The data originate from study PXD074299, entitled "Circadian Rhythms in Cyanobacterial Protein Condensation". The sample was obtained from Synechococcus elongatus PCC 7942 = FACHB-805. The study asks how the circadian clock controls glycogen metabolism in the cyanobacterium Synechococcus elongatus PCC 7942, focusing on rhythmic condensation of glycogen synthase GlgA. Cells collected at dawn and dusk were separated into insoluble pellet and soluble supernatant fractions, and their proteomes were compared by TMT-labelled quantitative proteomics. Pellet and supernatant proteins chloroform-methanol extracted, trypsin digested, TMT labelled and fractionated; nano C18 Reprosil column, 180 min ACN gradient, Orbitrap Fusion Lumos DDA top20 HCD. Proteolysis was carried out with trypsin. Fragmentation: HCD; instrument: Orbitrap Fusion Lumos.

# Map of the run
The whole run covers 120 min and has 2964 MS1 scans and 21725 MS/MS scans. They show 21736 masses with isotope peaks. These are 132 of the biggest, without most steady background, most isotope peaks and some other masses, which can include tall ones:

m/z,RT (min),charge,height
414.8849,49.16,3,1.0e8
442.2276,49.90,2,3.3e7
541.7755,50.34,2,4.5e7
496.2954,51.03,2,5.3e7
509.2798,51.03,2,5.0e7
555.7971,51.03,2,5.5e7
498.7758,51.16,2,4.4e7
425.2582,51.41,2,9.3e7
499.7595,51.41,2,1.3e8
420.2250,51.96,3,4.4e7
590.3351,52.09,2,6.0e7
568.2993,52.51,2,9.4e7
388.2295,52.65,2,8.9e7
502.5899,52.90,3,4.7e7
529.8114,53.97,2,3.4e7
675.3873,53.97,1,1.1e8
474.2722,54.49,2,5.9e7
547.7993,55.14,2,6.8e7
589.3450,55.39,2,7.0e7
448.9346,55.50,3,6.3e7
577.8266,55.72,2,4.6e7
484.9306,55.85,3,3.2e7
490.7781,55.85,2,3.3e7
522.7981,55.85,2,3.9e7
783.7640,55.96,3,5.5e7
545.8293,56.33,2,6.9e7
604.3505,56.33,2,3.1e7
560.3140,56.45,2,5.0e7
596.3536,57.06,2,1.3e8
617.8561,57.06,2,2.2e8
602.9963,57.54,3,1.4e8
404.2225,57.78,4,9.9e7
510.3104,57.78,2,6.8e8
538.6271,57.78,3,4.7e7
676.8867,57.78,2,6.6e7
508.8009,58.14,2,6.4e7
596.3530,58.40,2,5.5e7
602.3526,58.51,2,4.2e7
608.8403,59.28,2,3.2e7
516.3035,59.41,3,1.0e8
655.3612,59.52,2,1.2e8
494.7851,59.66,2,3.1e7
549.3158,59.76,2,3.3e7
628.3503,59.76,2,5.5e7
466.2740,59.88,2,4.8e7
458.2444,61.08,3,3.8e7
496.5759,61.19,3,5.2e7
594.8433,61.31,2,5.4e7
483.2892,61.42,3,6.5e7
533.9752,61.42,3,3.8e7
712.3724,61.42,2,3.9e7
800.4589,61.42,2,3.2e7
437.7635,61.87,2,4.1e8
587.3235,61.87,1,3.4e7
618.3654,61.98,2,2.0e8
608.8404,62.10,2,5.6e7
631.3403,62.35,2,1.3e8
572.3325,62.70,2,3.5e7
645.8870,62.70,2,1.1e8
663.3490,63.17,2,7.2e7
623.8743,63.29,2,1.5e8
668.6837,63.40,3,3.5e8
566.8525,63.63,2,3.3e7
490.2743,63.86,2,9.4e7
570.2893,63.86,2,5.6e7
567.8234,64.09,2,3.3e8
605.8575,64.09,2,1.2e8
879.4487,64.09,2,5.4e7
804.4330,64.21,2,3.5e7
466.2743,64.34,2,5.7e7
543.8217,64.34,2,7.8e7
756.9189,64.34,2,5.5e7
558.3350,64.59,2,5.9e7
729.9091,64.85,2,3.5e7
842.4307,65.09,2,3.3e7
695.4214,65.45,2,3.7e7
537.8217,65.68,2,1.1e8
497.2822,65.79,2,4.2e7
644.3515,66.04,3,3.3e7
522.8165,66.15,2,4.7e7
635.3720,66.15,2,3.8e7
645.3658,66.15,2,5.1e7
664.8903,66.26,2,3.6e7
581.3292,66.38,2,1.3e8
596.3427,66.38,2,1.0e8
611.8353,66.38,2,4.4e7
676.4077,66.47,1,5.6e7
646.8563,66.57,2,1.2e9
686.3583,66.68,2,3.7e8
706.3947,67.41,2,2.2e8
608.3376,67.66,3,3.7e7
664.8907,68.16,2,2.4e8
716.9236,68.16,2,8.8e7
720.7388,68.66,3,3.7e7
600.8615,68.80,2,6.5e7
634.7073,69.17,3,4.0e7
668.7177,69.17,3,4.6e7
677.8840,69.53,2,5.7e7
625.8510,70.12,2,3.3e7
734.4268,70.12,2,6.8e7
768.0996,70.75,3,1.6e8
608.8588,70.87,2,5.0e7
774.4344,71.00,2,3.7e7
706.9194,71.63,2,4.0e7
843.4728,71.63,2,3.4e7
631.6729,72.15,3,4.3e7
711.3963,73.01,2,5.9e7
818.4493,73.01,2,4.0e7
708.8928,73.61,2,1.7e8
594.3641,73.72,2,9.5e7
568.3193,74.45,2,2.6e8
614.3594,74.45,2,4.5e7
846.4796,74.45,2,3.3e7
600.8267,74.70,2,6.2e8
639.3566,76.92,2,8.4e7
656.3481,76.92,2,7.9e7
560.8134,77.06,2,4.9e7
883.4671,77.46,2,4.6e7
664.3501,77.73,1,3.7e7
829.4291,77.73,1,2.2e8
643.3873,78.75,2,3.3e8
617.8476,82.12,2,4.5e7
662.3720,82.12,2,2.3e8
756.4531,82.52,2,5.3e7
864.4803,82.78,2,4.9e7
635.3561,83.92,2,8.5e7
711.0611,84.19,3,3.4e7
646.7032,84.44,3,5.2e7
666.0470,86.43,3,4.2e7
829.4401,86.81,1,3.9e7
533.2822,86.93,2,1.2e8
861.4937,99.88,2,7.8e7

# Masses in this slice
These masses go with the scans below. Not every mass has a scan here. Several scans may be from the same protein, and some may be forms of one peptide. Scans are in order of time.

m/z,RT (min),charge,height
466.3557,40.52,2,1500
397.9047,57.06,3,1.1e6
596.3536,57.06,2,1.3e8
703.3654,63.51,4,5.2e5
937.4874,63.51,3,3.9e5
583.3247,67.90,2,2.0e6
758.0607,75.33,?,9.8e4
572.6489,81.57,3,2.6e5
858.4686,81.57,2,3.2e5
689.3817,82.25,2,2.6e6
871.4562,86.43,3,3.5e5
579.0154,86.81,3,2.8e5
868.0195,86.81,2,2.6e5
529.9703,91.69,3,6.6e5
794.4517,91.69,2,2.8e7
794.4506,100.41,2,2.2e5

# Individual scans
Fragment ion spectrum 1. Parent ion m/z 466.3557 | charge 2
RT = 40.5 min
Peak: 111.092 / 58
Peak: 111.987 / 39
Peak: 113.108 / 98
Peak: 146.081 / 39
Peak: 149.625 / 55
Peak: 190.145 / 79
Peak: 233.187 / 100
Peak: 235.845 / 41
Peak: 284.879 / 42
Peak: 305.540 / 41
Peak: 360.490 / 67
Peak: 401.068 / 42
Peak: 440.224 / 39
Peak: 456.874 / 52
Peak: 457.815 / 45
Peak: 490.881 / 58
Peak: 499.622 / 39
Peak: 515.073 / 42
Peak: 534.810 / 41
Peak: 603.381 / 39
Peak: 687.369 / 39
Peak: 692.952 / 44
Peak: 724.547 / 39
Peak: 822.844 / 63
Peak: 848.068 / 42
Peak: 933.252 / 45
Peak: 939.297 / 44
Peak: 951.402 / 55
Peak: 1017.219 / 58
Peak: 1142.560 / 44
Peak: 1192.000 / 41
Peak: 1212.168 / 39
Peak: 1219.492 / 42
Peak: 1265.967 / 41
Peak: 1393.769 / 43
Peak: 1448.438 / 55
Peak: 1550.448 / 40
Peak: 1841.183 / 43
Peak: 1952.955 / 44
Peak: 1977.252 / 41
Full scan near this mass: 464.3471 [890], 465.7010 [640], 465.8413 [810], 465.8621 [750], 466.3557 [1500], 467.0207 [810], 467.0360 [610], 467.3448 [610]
Best candidate: unassigned

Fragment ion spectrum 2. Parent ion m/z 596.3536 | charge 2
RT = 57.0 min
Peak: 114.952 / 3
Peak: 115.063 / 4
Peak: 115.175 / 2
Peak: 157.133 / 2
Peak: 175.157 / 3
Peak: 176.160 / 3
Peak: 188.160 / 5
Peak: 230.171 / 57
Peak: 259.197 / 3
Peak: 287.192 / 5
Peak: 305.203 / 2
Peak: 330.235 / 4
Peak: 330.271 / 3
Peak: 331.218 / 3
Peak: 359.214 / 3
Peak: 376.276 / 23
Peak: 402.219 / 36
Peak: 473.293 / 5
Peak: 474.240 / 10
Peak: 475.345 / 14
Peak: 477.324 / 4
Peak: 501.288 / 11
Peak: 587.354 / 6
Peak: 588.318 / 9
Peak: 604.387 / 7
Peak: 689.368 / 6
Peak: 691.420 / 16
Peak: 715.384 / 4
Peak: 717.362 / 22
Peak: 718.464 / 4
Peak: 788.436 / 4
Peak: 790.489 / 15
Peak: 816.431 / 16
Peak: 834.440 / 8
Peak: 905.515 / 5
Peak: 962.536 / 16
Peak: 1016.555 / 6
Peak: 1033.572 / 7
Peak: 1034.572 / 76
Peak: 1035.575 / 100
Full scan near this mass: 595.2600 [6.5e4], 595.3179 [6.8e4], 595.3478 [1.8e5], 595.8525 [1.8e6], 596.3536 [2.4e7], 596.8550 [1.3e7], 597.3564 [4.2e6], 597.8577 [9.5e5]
Best candidate: (tmt)-GDVSEVK(tmt)
Assignment confidence: confident
From: Carboxysome shell protein CcmK4 (ccmK4, Q31RK2)
Fragment assignments:
  230.17 whole tag
  402.22 b2
  376.28 y1
  717.36 b5
  691.42 y4
  816.43 b6
  790.49 y5
  475.35 y2
  501.29 b3
  588.32 b4
  604.39 y3
  587.35 prec-18^2
  689.37 a5
  905.52 y6
  287.19 b1
  473.29 a3
  788.44 a6
  259.20 a1

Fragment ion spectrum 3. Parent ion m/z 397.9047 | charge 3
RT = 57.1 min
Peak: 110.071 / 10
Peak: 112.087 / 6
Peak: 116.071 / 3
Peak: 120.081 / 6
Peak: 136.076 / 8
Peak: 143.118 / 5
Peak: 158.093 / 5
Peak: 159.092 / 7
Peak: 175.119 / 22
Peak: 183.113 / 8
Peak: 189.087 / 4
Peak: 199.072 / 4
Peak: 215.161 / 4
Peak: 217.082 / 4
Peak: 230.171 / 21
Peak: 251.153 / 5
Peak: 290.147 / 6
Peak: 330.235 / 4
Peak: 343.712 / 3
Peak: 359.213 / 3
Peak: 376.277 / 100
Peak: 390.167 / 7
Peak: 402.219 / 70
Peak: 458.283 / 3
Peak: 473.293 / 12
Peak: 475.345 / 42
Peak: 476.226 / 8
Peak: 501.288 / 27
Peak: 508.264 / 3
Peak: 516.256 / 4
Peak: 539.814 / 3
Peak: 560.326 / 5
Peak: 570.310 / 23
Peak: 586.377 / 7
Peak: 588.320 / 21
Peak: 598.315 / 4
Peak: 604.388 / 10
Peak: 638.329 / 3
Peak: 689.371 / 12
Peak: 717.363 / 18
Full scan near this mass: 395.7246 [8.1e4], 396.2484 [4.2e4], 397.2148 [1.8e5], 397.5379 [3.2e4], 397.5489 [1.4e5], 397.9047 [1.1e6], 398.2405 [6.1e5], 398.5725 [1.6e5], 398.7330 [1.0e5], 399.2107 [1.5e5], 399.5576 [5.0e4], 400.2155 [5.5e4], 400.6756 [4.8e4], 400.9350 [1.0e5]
The same neutral mass as scan 2, at another charge and at about the same time. The peaks in common include scan 2's b2, b3, b4, b5, y1, y2 and y3.
Best candidate: (tmt)-GDVSEVK(tmt)
Assignment confidence: confident
From: Carboxysome shell protein CcmK4 (ccmK4, Q31RK2)
Fragment assignments:
  376.28 y1
  402.22 b2
  475.35 y2
  501.29 b3
  570.31 b4-18
  588.32 b4
  230.17 whole tag
  717.36 b5
  473.29 a3
  689.37 a5
  604.39 y3
  586.38 y3-18
  560.33 a4
  189.09 internal-SE-28
  217.08 internal-SE
  199.07 internal-SE-18

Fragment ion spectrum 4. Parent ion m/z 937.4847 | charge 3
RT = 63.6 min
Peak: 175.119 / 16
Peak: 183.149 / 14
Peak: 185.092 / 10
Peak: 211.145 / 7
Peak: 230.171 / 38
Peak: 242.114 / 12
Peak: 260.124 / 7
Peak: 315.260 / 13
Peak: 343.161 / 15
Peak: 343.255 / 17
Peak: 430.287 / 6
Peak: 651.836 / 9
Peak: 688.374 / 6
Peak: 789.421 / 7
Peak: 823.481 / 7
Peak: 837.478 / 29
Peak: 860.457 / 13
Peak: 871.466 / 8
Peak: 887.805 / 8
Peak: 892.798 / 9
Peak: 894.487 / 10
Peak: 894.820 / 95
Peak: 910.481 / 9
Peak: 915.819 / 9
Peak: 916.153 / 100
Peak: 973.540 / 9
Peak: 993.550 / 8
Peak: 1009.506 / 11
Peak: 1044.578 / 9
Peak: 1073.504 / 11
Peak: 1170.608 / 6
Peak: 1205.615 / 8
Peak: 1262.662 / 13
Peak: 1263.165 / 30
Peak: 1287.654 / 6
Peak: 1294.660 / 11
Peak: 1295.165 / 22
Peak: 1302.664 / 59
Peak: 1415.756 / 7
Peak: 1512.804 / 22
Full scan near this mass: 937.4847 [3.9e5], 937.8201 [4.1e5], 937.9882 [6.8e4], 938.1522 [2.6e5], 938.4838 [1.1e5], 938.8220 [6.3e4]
Best candidate: (tmt)-ISEETALAQSGK(tmt)PNEM(ox)SQM(ox)LR
Assignment confidence: probable
From: Twitching motility protein (Synpcc7942_2349, Q31KP0)
Fragment assignments:
  916.15 prec-64^3
  230.17 whole tag
  837.48 b12^2
  343.26 b1
  175.12 y1
  315.26 a1
  860.46 b6
  1073.50 y9-64
  1044.58 b8
  973.54 b7
  789.42 b5
  688.37 b4
  430.29 b2

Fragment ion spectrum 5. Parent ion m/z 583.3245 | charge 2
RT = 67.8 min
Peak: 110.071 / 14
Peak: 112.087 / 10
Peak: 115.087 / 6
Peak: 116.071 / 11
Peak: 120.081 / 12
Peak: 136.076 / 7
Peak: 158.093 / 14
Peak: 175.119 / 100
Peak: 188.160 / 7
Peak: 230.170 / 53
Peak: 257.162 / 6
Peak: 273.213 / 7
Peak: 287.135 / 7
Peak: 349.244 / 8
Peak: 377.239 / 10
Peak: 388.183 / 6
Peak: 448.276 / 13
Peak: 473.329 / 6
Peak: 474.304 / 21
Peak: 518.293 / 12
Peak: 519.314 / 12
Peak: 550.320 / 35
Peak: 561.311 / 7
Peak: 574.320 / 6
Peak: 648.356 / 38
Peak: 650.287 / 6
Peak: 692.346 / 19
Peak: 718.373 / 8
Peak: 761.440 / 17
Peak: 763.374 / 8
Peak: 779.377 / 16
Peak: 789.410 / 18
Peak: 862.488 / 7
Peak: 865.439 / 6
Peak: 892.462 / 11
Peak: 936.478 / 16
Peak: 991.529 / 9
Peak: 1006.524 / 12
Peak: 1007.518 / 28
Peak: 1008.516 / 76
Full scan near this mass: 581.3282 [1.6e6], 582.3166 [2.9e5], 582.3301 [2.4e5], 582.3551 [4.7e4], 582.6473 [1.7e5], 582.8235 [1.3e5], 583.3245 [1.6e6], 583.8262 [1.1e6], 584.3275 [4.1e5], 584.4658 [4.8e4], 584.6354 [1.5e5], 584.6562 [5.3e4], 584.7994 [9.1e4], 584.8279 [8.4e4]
Best candidate: (tmt)-FAAELTER
Assignment confidence: confident
From: Phosphoadenosine 5'-phosphosulfate reductase (cysH, Q55309)
Fragment assignments:
  175.12 y1
  230.17 whole tag
  648.36 b4
  789.41 y7
  761.44 b5
  158.09 y1-17
  448.28 b2
  120.08 imm F
  519.31 b3
  518.29 y4
  377.24 b1
  112.09 imm R-17
  991.53 b7
  718.37 y6
  349.24 a1
  287.14 y2-17
  862.49 b6
  574.32 prec-18^2
  388.18 y3-17

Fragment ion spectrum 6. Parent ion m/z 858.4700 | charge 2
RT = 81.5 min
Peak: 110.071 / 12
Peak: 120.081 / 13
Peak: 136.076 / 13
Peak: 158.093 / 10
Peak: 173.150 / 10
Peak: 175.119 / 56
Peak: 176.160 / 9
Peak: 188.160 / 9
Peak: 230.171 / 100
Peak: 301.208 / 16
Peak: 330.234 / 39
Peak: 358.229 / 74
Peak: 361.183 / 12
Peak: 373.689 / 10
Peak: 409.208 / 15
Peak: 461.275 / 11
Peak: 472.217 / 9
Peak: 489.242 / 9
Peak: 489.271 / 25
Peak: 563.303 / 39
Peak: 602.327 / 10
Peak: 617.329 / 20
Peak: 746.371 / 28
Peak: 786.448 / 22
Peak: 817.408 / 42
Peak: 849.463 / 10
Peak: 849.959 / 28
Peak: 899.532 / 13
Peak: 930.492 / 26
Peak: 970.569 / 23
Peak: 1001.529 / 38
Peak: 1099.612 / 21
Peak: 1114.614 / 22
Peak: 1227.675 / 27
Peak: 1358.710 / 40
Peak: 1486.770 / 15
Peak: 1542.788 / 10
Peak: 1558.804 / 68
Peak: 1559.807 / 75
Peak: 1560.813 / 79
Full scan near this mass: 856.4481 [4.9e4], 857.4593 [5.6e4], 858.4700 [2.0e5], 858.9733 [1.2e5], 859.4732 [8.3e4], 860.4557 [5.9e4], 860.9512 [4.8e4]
Best candidate: (tmt)-QMQEAIALLQGER
Assignment confidence: confident
From: Uncharacterized protein syc1184_c (syc1184_c, P08442)
Fragment assignments:
  230.17 whole tag
  358.23 b1
  175.12 y1
  817.41 b5
  1358.71 y12
  330.23 a1
  1001.53 b7
  849.96 prec-17^2
  746.37 b4
  930.49 b6
  489.27 b2
  970.57 y9
  1114.61 b8
  786.45 y7
  1099.61 y10
  617.33 b3
  899.53 y8
  361.18 y3
  461.28 a2
  158.09 y1-17
  602.33 y5
  849.46 prec-18^2
  472.22 y4-17
  489.24 y4

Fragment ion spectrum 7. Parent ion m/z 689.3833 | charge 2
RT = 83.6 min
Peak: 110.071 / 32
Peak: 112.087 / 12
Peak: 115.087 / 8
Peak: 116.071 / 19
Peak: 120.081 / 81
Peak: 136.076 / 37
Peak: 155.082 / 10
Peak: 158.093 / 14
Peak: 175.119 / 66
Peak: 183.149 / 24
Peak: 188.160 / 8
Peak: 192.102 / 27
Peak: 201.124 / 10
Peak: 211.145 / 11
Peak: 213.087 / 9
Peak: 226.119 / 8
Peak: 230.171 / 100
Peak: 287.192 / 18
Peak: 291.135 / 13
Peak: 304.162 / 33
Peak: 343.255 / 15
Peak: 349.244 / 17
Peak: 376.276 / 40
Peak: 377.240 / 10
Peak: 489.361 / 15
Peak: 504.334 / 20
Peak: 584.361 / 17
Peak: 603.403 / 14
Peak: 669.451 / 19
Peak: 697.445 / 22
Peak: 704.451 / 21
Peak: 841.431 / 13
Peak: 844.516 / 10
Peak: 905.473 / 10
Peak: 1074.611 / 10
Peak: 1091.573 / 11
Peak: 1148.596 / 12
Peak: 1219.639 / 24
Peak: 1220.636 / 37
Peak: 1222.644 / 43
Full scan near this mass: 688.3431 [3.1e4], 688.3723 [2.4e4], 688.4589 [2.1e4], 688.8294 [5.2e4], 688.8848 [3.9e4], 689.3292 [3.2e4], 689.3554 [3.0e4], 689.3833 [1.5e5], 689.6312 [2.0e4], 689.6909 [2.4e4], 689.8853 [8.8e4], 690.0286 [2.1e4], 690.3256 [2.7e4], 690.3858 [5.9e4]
Best candidate: (tmt)-GPLSLFTEER
Assignment confidence: confident
From: Bicarbonate transport system permease protein CmpB (cmpB, Q55106)
Fragment assignments:
  230.17 whole tag
  120.08 imm F
  175.12 y1
  304.16 y2
  697.45 b5
  669.45 a5
  287.19 b1
  584.36 b4
  158.09 y1-17
  112.09 imm R-17
  1091.57 y9
  844.52 b6
  1074.61 b8

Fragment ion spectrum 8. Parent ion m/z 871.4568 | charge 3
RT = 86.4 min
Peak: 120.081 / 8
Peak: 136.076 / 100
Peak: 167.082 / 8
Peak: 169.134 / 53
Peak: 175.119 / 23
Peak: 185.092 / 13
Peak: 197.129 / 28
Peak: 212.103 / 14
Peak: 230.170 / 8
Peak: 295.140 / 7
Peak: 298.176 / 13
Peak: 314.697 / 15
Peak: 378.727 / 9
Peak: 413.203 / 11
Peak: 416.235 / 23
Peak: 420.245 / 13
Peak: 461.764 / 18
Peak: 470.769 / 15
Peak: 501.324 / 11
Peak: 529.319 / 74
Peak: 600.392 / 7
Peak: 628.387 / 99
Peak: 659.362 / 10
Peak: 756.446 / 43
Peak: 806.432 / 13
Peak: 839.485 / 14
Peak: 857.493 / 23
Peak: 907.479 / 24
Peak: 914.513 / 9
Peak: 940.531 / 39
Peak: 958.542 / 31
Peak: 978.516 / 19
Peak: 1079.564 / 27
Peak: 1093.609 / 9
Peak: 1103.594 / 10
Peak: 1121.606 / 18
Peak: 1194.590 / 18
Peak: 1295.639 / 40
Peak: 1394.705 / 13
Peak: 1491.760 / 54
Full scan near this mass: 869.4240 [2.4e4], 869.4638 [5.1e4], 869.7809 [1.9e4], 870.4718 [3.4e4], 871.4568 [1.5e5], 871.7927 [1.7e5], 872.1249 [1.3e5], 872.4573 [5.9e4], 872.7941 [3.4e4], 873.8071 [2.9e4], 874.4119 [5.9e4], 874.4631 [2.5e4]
Best candidate: (tmt)-GEIVQTTYPVTDTATFNAWLR
Assignment confidence: confident
From: Twitching motility protein (Synpcc7942_2349, Q31KP0)
Fragment assignments:
  136.08 imm Y
  628.39 b4
  529.32 b3
  1491.76 y13
  169.13 internal-PV-28
  756.45 b5
  1295.64 y11
  940.53 b7-18
  958.54 b7
  197.13 internal-PV
  1079.56 y9
  907.48 y7
  416.24 b2
  857.49 b6
  175.12 y1
  978.52 y8
  1194.59 y10
  1121.61 b8
  839.49 b6-18
  806.43 y6
  298.18 internal-PVT
  1394.71 y12
  501.32 a3
  413.20 internal-PVTD
  659.36 y5
  1103.59 b8-18
  1093.61 a8
  230.17 whole tag
  120.08 imm F
  600.39 a4

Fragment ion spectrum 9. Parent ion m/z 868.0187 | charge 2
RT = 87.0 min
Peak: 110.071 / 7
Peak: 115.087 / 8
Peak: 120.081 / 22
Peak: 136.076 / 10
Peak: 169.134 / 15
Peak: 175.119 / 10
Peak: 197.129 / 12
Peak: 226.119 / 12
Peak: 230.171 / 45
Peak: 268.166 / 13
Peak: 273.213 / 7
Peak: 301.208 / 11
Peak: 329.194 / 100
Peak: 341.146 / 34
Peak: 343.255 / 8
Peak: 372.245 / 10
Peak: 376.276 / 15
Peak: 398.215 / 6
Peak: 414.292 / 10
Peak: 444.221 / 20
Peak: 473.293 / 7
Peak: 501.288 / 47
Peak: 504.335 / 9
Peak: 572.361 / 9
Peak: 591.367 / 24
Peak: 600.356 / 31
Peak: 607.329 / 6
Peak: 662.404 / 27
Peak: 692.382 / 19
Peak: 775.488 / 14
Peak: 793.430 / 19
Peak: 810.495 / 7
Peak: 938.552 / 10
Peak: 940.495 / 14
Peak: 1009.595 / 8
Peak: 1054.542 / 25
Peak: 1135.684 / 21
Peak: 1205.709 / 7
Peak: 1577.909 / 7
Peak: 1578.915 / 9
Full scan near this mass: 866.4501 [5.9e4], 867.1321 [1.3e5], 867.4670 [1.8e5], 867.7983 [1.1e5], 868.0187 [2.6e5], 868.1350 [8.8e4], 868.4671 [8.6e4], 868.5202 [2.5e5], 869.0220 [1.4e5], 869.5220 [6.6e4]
Best candidate: (tmt)-AAEVPILGVIVN(deam)GPR
Assignment confidence: confident
From: ATP-dependent dethiobiotin synthetase BioD (bioD, Q31SA7)
Fragment assignments:
  329.19 y3
  501.29 b3
  230.17 whole tag
  600.36 b4
  1135.68 y11
  444.22 y4
  169.13 internal-VP-28
  197.13 internal-VP
  301.21 b1
  175.12 y1
  372.25 b2
  572.36 a4
  273.21 a1
  473.29 a3
  810.50 b6

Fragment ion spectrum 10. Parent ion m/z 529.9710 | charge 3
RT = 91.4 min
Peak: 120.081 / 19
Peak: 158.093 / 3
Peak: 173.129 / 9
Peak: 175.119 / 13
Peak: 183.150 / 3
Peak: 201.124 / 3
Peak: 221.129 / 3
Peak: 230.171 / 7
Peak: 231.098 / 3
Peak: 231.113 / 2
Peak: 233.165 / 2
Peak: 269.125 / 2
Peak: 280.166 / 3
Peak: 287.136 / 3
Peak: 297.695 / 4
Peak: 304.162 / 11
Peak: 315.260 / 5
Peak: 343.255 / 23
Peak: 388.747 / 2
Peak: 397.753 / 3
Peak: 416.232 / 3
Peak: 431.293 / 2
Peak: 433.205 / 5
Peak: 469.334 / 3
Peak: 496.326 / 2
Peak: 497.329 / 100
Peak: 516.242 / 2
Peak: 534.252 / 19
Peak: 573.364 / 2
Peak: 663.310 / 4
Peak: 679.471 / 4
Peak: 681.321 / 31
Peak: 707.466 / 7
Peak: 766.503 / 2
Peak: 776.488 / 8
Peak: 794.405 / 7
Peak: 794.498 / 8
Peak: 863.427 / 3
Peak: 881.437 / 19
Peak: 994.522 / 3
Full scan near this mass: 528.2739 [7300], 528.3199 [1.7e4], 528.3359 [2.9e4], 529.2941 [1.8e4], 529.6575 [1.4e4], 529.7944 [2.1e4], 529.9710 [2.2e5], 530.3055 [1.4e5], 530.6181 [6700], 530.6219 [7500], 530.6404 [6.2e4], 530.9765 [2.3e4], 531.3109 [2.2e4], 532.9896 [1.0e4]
Against scan 7, this peptide measures about 210.14 Da heavier. The peaks in common include that scan's y1 and y2. Moved by the same mass: that scan's b1 to 497.33 (b3 here), b4 to 794.50 (b6 here).
Best candidate: (tmt)-LPGPLSLFTEER
Assignment confidence: confident
From: Bicarbonate transport system permease protein CmpB (cmpB, Q55106)
Fragment assignments:
  497.33 b3
  681.32 y5
  343.26 b1
  881.44 y7
  120.08 imm F
  534.25 y4
  175.12 y1
  304.16 y2
  173.13 internal-LS-28
  794.50 b6
  776.49 b6-18
  794.41 y6
  230.17 whole tag
  707.47 b5
  433.21 y3
  315.26 a1
  663.31 y5-18
  679.47 a5
  994.52 y8
  201.12 internal-LS
  287.14 y2-17
  863.43 y7-18
  469.33 a3
  231.10 internal-TE
  158.09 y1-17
  516.24 y4-18
  766.50 a6

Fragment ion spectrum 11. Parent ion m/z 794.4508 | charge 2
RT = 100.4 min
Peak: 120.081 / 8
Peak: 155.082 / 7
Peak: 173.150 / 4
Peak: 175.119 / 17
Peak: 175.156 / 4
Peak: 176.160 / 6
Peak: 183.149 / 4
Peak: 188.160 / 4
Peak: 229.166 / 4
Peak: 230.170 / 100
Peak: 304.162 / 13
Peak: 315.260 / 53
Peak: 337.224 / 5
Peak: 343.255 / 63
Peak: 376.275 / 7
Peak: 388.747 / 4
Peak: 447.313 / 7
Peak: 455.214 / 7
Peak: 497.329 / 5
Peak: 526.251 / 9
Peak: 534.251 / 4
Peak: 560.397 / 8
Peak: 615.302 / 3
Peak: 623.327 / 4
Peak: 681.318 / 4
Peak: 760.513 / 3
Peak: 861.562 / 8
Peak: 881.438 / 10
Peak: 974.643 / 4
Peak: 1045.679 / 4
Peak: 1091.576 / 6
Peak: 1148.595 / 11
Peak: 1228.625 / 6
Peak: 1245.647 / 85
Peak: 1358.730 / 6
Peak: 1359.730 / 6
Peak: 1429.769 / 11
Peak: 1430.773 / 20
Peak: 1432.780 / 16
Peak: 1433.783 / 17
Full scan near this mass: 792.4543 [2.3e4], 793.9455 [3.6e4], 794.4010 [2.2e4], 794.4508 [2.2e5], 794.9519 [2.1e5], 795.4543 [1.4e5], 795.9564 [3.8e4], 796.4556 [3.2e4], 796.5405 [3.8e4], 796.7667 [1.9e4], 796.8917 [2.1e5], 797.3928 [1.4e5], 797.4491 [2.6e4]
Same neutral mass as scan 10, in a different charge state, but 9 min later. Recurring here: scan 10's b1, b3, y1, y2, y4, y5 and y7.
Best candidate: (tmt)-LPGPLSLFTEER
Assignment confidence: confident
From: Bicarbonate transport system permease protein CmpB (cmpB, Q55106)
Fragment assignments:
  230.17 whole tag
  1245.65 y11
  343.26 b1
  315.26 a1
  175.12 y1
  304.16 y2
  1148.60 y10
  881.44 y7
  120.08 imm F
  155.08 internal-PG
  1091.58 y9
  1228.63 y11-17
  497.33 b3
  681.32 y5
  623.33 y11^2
  534.25 y4

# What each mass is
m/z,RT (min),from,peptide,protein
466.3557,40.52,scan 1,unknown,-
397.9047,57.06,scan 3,(tmt)-GDVSEVK(tmt),ccmK4
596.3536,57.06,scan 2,(tmt)-GDVSEVK(tmt),ccmK4
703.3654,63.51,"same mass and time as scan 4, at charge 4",(tmt)-ISEETALAQSGK(tmt)PNEM(ox)SQM(ox)LR,Twitching motility protein (Q31KP0)
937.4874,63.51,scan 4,(tmt)-ISEETALAQSGK(tmt)PNEM(ox)SQM(ox)LR,Twitching motility protein (Q31KP0)
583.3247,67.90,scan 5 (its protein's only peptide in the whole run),(tmt)-FAAELTER,cysH (rests on one peptide)
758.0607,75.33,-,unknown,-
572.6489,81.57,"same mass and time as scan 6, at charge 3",(tmt)-QMQEAIALLQGER,syc1184_c
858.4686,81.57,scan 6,(tmt)-QMQEAIALLQGER,syc1184_c
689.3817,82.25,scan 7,(tmt)-GPLSLFTEER,cmpB
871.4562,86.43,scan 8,(tmt)-GEIVQTTYPVTDTATFNAWLR,Twitching motility protein (Q31KP0)
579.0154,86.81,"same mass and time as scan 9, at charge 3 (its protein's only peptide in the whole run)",(tmt)-AAEVPILGVIVN(deam)GPR,bioD (rests on one peptide)
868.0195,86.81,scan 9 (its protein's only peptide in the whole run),(tmt)-AAEVPILGVIVN(deam)GPR,bioD (rests on one peptide)
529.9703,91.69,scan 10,(tmt)-LPGPLSLFTEER,cmpB
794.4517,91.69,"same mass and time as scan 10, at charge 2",(tmt)-LPGPLSLFTEER,cmpB
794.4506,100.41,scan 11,(tmt)-LPGPLSLFTEER,cmpB

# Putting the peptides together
- Scans 4 and 8: 2 peptides of Twitching motility protein (Synpcc7942_2349, Q31KP0). These scans cover residues 78-98 and 374-394 of its 397 residues.
- Scans 7, 10 and 11: 2 peptides of Bicarbonate transport system permease protein CmpB (cmpB, Q55106). These scans cover residues 52-63 of its 278 residues.